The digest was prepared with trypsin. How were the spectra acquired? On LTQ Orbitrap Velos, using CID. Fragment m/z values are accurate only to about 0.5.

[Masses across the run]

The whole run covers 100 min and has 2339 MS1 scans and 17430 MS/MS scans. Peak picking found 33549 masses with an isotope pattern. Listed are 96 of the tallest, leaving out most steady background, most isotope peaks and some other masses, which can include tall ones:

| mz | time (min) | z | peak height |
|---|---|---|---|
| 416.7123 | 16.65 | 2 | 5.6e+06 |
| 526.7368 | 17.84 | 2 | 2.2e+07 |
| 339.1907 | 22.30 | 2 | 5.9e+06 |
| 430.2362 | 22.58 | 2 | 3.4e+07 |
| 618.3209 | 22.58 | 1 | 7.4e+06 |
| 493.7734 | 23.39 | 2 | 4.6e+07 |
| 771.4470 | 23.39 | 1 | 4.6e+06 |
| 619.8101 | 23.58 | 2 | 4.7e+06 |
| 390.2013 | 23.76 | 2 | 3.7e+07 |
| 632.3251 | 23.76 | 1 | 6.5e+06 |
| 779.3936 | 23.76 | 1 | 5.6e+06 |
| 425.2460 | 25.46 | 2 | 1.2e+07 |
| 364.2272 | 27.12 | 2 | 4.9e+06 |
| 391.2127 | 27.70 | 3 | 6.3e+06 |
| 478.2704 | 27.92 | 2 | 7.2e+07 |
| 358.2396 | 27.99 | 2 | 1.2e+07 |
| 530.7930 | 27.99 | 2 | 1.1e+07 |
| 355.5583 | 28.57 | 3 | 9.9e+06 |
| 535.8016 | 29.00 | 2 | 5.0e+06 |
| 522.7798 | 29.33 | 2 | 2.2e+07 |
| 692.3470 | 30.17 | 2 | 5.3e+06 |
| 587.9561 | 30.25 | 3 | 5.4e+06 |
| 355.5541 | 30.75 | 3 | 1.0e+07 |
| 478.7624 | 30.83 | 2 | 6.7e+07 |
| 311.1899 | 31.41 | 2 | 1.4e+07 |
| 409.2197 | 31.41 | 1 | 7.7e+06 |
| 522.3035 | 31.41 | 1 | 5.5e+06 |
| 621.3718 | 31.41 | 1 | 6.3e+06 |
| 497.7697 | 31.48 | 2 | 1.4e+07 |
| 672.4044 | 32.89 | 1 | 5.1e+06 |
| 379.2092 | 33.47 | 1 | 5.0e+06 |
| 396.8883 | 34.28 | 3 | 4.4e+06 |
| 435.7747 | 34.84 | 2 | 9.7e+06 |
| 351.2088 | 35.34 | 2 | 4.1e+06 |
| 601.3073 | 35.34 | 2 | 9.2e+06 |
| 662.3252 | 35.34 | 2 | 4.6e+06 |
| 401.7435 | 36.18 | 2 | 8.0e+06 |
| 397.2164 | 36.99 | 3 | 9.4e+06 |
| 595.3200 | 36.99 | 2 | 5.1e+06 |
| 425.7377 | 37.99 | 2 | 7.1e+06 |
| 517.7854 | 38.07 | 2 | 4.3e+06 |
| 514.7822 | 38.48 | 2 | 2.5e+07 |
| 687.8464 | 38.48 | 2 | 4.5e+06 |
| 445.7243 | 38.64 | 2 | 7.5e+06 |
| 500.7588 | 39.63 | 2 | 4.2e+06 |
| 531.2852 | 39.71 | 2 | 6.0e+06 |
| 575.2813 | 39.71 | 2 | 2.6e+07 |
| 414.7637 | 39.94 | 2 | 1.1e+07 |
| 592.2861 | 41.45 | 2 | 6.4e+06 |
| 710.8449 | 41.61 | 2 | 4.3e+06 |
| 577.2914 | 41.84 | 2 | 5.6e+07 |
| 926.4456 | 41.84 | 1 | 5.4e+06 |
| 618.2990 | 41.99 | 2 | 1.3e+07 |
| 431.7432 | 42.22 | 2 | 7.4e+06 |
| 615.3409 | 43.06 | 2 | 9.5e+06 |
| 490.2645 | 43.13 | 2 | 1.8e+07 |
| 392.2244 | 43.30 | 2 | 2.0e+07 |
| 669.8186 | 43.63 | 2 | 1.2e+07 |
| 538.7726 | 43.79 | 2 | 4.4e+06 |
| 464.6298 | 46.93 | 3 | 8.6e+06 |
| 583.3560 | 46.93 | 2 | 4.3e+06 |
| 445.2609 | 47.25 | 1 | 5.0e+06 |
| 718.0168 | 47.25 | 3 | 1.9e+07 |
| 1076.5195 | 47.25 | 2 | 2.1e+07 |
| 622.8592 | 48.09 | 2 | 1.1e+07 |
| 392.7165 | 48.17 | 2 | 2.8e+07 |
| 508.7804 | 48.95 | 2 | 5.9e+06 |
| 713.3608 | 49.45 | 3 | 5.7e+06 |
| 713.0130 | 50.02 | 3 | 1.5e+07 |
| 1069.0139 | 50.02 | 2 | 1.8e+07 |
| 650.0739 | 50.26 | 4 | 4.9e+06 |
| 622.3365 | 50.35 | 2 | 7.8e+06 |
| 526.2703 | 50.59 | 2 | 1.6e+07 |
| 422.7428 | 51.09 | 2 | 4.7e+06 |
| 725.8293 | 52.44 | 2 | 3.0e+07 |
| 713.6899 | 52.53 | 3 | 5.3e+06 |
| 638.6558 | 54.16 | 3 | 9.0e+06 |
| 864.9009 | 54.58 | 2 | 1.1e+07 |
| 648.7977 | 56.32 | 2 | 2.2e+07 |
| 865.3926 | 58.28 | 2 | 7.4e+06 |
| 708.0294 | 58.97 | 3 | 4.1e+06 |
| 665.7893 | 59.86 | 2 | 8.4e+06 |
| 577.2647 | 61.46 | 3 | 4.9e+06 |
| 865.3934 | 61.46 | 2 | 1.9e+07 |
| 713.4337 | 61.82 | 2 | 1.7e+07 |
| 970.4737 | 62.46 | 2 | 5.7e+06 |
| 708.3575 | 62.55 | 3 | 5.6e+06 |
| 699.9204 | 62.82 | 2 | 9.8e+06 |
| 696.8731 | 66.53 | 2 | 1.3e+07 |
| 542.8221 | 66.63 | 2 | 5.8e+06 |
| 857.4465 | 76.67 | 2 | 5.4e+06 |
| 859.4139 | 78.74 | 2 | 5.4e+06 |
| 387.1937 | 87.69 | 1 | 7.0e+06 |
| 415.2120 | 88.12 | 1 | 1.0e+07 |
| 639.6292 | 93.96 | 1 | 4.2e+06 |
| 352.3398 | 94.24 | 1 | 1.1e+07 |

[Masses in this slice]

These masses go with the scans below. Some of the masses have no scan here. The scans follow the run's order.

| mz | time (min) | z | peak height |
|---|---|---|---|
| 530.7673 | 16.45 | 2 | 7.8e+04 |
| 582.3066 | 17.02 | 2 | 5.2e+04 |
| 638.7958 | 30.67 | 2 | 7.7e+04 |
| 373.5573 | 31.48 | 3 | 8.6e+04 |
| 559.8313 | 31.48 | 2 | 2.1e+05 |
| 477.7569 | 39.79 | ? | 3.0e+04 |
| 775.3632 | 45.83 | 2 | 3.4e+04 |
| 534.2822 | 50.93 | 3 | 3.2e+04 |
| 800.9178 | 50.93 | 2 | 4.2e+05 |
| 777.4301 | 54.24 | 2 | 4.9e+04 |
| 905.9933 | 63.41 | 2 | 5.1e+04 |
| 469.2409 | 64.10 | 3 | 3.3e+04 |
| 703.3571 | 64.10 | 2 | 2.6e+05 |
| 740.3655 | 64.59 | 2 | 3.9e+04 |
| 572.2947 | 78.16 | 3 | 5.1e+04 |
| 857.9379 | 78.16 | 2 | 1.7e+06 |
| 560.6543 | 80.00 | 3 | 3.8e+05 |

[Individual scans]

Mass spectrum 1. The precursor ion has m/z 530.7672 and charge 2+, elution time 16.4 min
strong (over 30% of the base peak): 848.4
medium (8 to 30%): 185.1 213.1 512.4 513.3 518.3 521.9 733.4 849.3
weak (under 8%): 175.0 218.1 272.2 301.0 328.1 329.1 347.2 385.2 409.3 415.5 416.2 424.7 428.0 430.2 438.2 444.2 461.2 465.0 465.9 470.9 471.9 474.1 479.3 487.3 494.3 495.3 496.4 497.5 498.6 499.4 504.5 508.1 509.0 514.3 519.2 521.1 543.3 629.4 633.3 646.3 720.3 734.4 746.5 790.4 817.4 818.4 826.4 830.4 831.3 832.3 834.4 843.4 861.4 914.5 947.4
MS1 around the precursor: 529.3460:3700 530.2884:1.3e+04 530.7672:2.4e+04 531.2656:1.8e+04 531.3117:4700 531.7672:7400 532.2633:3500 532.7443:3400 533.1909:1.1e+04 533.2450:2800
Candidate sequences: {"LVDSQGNEAK": "99%"}
Fragment annotation: a2 at 185.1, b2 at 213.1, y2 at 218.1, b3 at 328.1, y3 at 347.2, y8++ at 424.7, y4 at 461.2, y5 at 518.3, y5 isotope at 519.2, parent-H2O++ at 521.9, b5 at 543.3, y6 at 646.3, y7 at 733.4, y7 isotope at 734.4, y8-H2O at 830.4, y8-NH3 at 831.3, y8-NH3 isotope at 832.3, b8 at 843.4, y8 at 848.4, y8 isotope at 849.3, b9 at 914.5, y9 at 947.4

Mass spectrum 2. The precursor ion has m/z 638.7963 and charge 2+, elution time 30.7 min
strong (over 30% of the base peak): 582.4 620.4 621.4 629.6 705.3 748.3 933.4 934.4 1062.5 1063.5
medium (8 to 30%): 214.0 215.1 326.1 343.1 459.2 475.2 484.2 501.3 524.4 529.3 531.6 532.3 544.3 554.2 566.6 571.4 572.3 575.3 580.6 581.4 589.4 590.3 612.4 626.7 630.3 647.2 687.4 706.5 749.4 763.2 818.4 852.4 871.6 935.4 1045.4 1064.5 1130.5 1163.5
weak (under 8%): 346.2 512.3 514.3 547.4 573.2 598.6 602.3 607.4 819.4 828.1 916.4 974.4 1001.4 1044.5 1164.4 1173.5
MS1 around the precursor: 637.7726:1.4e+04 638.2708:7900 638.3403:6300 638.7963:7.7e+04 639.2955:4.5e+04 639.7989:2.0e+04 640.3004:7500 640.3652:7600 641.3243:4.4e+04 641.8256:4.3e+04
Candidate sequences: {"ITEDIDDAQEK": "99%"}
Fragment annotation: b2 at 215.1, b3-H2O at 326.1, b4 at 459.2, y4 at 475.2, a5 at 544.3, b5-H2O at 554.2, b5 at 572.3, y10++ at 582.4, y5 at 590.3, parent-H2O++ at 629.6, b6 at 687.4, y6 at 705.3, y7 at 818.4, y7 isotope at 819.4, y8-NH3 at 916.4, y8 at 933.4, b9 at 1001.4, y9-H2O at 1044.5, y9-NH3 at 1045.4, y9 at 1062.5, y9 isotope at 1063.5, b10 at 1130.5, y10 at 1163.5, y10 isotope at 1164.4

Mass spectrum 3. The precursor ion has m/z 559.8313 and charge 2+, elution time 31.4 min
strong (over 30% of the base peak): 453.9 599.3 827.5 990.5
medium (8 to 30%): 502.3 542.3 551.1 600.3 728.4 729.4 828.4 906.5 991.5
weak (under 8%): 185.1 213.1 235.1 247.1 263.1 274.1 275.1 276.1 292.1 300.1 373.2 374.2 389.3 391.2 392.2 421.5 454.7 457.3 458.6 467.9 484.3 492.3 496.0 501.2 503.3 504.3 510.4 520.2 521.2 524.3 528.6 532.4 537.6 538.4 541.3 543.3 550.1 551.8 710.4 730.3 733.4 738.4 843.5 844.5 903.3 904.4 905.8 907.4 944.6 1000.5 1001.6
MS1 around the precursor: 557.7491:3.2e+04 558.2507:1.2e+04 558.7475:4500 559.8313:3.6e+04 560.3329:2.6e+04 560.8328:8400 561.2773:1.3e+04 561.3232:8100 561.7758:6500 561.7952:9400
Candidate sequences: {"KYVEPLITR": "99%"}
Fragment annotation: b2-H2O at 274.1, b2-NH3 at 275.1, y2 at 276.1, b2 at 292.1, b3-H2O at 373.2, b3 at 391.2, y4 at 502.3, b4 at 520.2, b4 isotope at 521.2, parent-H2O++ at 551.1, y5 at 599.3, y5 isotope at 600.3, y6 at 728.4, y6 isotope at 729.4, y7 at 827.5, y7 isotope at 828.4, b7 at 843.5, b7 isotope at 844.5, y8 at 990.5, y8 isotope at 991.5

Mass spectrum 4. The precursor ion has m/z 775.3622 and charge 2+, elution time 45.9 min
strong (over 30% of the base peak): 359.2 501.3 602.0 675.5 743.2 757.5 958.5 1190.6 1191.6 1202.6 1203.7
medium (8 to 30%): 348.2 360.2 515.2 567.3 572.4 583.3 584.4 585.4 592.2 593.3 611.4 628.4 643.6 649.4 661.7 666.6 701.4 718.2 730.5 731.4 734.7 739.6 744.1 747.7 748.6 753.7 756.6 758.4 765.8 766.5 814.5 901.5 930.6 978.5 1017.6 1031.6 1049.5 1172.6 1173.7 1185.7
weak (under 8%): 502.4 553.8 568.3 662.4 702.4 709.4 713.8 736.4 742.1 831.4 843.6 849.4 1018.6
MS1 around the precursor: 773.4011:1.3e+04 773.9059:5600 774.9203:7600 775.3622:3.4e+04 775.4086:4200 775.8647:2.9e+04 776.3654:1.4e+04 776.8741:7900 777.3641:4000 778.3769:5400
Candidate sequences: {"AEM[Oxidation]PFGSIEAPAGEK": "99%"}
Fragment annotation: b3 at 348.2, y5 at 501.3, y5 isotope at 502.4, y11++ at 553.8, y6 at 572.4, b5 at 592.2, y12++ at 602.0, b6 at 649.4, y13++ at 675.5, y7 at 701.4, y7 isotope at 702.4, b7 at 736.4, parent-H2O++ at 766.5, y8 at 814.5, b8-H2O at 831.4, b8 at 849.4, y9 at 901.5, y10 at 958.5, b9 at 978.5, b10-H2O at 1031.6, b10 at 1049.5, y12 at 1202.6, y12 isotope at 1203.7

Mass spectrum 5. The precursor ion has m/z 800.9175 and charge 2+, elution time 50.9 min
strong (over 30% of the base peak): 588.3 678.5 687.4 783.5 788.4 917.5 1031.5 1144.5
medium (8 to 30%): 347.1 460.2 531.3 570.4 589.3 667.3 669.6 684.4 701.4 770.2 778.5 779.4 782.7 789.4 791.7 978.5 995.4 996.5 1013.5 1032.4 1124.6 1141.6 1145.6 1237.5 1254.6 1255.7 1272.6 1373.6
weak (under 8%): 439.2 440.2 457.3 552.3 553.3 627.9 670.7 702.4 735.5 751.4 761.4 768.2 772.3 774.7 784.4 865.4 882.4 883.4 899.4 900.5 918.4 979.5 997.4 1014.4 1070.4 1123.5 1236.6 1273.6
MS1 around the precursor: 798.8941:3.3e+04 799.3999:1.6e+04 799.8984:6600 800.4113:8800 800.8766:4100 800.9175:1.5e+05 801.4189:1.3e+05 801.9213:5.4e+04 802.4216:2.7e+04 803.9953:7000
Candidate sequences: {"LNTQLNESIGALGN[Deamidated]R": "95%"}
Fragment annotation: y3 at 347.1, b4-H2O at 439.2, b4 at 457.3, y4 at 460.2, y5 at 531.3, b5-H2O at 552.3, b5 at 570.4, y6 at 588.3, y6 isotope at 589.3, b6-NH3 at 667.3, y13-H2O++ at 678.5, b6 at 684.4, y13++ at 687.4, y7 at 701.4, y7 isotope at 702.4, y8 at 788.4, y8 isotope at 789.4, b8-H2O at 882.4, b8-NH3 at 883.4, y9-H2O at 899.4, y9 at 917.5, y9 isotope at 918.4, b9-H2O at 995.4, b9-NH3 at 996.5, b9-NH3 isotope at 997.4, b9 at 1013.5, y10 at 1031.5, y10 isotope at 1032.4, b10 at 1070.4, b11-H2O at 1123.5, b11-NH3 at 1124.6, b11 at 1141.6, y11 at 1144.5, y11 isotope at 1145.6, b12-H2O at 1236.6, b12-NH3 at 1237.5, b12 at 1254.6, b12 isotope at 1255.7, y12 at 1272.6, y12 isotope at 1273.6, y13 at 1373.6

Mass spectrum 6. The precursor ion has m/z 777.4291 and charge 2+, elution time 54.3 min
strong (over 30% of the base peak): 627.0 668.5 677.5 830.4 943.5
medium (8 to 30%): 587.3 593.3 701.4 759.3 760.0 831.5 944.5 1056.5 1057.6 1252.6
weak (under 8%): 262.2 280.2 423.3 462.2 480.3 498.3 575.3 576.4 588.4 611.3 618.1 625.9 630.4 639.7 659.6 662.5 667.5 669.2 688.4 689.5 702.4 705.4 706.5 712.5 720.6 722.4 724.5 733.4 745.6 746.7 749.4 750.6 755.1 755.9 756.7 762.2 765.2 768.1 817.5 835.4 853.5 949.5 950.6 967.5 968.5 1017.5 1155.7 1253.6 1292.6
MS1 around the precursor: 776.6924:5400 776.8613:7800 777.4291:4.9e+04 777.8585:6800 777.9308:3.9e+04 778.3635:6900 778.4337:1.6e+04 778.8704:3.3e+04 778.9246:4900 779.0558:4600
Candidate sequences: {"ISTPVLLENPEVSR": "99%"}
Fragment annotation: y2 at 262.2, b5-H2O at 480.3, b5 at 498.3, y5 at 587.3, y5 isotope at 588.4, b6-H2O at 593.3, b6 at 611.3, y11++ at 627.0, y12-H2O++ at 668.5, y12++ at 677.5, y6 at 701.4, y6 isotope at 702.4, b7-H2O at 706.5, b7 at 724.5, y7 at 830.4, y7 isotope at 831.5, b8-H2O at 835.4, b8 at 853.5, y8 at 943.5, y8 isotope at 944.5, b9-H2O at 949.5, b9 at 967.5, b9 isotope at 968.5, y9 at 1056.5, y9 isotope at 1057.6, y10 at 1155.7, y11 at 1252.6, y11 isotope at 1253.6, b12 at 1292.6

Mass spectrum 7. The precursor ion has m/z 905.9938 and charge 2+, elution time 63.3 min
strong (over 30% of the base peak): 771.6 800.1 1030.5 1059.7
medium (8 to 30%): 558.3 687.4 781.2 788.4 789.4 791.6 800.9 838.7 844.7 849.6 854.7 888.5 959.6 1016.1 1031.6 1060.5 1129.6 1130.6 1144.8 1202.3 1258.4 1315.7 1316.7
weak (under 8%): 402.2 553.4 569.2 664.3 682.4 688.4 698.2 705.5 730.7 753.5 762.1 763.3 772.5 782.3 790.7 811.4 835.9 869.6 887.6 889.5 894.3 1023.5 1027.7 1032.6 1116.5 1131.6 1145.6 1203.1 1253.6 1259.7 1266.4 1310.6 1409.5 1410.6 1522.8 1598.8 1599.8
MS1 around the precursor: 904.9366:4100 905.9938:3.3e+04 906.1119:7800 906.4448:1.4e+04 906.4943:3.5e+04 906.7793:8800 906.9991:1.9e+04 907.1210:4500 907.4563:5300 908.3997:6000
Candidate sequences: not identified

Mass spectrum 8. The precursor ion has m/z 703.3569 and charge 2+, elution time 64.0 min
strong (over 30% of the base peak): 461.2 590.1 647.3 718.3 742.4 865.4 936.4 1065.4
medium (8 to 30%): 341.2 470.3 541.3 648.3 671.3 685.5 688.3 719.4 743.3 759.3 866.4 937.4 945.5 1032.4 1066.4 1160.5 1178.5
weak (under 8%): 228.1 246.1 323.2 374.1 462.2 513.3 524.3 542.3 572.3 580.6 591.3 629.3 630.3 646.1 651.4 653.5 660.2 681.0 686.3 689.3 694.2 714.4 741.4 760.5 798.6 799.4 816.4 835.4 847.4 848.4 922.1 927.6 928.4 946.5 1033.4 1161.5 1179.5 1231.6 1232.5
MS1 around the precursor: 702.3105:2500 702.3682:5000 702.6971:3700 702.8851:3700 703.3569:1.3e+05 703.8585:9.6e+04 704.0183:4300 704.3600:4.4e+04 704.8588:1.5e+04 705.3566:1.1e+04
Candidate sequences: {"NLLEAFAGESQAR": "99%"}
Fragment annotation: y2 at 246.1, b3-H2O at 323.2, b3 at 341.2, y3 at 374.1, y4 at 461.2, y4 isotope at 462.2, b4 at 470.3, a5 at 513.3, b5 at 541.3, b5 isotope at 542.3, y5-H2O at 572.3, y11++ or y5 at 590.1, y6-H2O at 629.3, y6 at 647.3, y6 isotope at 648.3, b6-NH3 at 671.3, b6 at 688.3, b6 isotope at 689.3, y7 at 718.3, y7 isotope at 719.4, b7-H2O at 741.4, b7-NH3 at 742.4, b7-NH3 isotope at 743.3, b7 at 759.3, b7 isotope at 760.5, b8-NH3 at 799.4, b8 at 816.4, y8-H2O at 847.4, y8 at 865.4, y8 isotope at 866.4, b9-NH3 at 928.4, y9 at 936.4, y9 isotope at 937.4, b9 at 945.5, b9 isotope at 946.5, b10 at 1032.4, b10 isotope at 1033.4, y10 at 1065.4, y10 isotope at 1066.4, b11 at 1160.5, y11 at 1178.5, y11 isotope at 1179.5, b12 at 1231.6, b12 isotope at 1232.5

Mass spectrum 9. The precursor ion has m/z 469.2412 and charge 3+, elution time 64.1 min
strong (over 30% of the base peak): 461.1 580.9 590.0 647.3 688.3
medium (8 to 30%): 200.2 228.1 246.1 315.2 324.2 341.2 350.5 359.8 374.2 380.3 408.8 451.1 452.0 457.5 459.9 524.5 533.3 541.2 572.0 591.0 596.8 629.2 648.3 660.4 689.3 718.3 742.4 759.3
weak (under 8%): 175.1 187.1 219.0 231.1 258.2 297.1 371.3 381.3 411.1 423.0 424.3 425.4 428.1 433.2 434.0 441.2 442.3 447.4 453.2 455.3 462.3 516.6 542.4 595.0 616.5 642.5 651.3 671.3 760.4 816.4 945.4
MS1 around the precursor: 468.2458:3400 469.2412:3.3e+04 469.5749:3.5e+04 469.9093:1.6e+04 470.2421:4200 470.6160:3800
The same neutral mass as scan 8, at another charge and at about the same time. Shared peaks include scan 8's b7, b8, b9, y2, y3, y4, y6 and y7.
Candidate sequences: {"NLLEAFAGESQAR": "99%"}
Fragment annotation: y1 at 175.1, a2 at 200.2, b2 at 228.1, y4++ at 231.1, y2 at 246.1, y6-H2O++ at 315.2, y6++ or b3-NH3 at 324.2, b3 at 341.2, y7++ at 359.8, y3 at 374.2, b7++ at 380.3, b8++ at 408.8, y8++ at 433.2, y9-H2O++ at 459.9, y4 at 461.1, y4 isotope at 462.3, y10++ at 533.3, b5 at 541.2, b5 isotope at 542.4, b11++ at 580.9, y11++ at 590.0, y6-H2O at 629.2, y6 at 647.3, y6 isotope at 648.3, b6-NH3 at 671.3, b6 at 688.3, b6 isotope at 689.3, y7 at 718.3, b7-NH3 at 742.4, b7 at 759.3, b7 isotope at 760.4, b8 at 816.4, b9 at 945.4

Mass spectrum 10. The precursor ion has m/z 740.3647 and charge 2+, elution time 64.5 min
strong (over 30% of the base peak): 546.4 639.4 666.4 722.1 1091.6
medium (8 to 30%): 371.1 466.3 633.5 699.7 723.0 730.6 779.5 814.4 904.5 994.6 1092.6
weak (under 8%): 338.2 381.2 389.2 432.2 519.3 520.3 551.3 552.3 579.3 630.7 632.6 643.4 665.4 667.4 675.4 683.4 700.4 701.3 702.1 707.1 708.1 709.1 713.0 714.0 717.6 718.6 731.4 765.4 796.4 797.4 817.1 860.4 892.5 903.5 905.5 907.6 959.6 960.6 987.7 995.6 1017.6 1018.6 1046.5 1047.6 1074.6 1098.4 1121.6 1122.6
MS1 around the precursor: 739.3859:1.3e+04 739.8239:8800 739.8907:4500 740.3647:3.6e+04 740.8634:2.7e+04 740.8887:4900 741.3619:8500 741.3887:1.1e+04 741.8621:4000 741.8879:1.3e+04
Candidate sequences: {"N[Deamidated]SWPSQISLQYR": "98%"}
Fragment annotation: y2 at 338.2, b3-H2O at 371.1, b3 at 389.2, y3 at 466.3, y9++ at 546.4, y4 at 579.3, y10++ at 639.4, y5 at 666.4, y5 isotope at 667.4, y6 at 779.5, b7-H2O at 796.4, b7 at 814.4, y7 at 907.6, y8 at 994.6, y8 isotope at 995.6, y9-NH3 at 1074.6, y9 at 1091.6, y9 isotope at 1092.6

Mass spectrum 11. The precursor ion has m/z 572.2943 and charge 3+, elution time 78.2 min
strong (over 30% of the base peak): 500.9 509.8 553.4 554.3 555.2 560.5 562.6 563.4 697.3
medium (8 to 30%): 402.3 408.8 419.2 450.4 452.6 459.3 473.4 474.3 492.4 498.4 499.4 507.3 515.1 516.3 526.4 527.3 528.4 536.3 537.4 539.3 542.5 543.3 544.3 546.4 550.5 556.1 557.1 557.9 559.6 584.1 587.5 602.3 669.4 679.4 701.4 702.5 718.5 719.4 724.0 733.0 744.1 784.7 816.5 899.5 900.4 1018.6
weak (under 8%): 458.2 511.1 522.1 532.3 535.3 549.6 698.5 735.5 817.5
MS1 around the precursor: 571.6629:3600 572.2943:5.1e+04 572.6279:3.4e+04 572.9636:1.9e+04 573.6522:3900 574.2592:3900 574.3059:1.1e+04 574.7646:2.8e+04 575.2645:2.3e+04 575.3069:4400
Candidate sequences: {"YSWFIN[Deamidated]SNDITLLK": "90%"}
Fragment annotation: y7++ at 408.8, b3-H2O at 419.2, b7++ at 450.4, y4 at 474.3, y9-H2O++ at 500.9, b8++ at 507.3, y9++ at 509.8, y5 at 587.5, b5 at 697.3, b5 isotope at 698.5, y6 at 702.5, y12++ at 733.0, y7 at 816.5, y7 isotope at 817.5, b7 at 899.5, y9 at 1018.6

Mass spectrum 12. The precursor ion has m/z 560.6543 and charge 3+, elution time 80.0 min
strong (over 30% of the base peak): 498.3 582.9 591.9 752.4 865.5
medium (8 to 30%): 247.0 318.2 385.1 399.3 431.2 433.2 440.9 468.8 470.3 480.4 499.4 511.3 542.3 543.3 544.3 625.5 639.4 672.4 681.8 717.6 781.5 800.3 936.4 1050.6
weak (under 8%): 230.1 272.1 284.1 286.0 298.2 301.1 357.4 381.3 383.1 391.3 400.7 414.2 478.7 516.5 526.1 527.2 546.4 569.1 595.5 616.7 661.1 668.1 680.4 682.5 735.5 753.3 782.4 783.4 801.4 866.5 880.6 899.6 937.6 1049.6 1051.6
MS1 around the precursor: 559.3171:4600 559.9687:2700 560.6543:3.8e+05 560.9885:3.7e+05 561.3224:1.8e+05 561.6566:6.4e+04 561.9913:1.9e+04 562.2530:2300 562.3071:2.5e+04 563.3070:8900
Candidate sequences: {"VTALIPWVQQILANN": "99%"}
Fragment annotation: y2-NH3 at 230.1, y2 at 247.0, b3 at 272.1, y3-NH3 at 301.1, y3 at 318.2, b4 at 385.1, b7++ at 391.3, y4-NH3 at 414.2, y4 at 431.2, b8++ at 440.9, a5 at 470.3, b5-H2O at 480.4, b5 at 498.3, b5 isotope at 499.4, y5 at 544.3, b6 at 595.5, b11++ at 625.5, y6 at 672.4, b12++ at 681.8, b13++ at 717.6, b7 at 781.5, b7 isotope at 782.4, y7 at 800.3, y7 isotope at 801.4, b8 at 880.6, y8 at 899.6

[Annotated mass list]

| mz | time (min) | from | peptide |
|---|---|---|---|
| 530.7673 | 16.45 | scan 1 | LVDSQGNEAK |
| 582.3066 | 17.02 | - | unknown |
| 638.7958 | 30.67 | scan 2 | ITEDIDDAQEK |
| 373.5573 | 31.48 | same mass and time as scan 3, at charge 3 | KYVEPLITR |
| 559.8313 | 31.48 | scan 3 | KYVEPLITR |
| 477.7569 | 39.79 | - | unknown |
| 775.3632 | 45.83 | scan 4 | AEM[Oxidation]PFGSIEAPAGEK |
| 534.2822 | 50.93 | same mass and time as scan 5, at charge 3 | LNTQLNESIGALGN[Deamidated]R |
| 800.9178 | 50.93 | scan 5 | LNTQLNESIGALGN[Deamidated]R |
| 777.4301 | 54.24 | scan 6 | ISTPVLLENPEVSR |
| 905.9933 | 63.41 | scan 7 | unknown |
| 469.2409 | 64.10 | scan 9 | NLLEAFAGESQAR |
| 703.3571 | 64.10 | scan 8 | NLLEAFAGESQAR |
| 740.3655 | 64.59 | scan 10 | N[Deamidated]SWPSQISLQYR |
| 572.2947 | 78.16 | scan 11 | YSWFIN[Deamidated]SNDITLLK |
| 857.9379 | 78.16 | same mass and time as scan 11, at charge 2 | YSWFIN[Deamidated]SNDITLLK |
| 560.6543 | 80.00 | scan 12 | VTALIPWVQQILANN |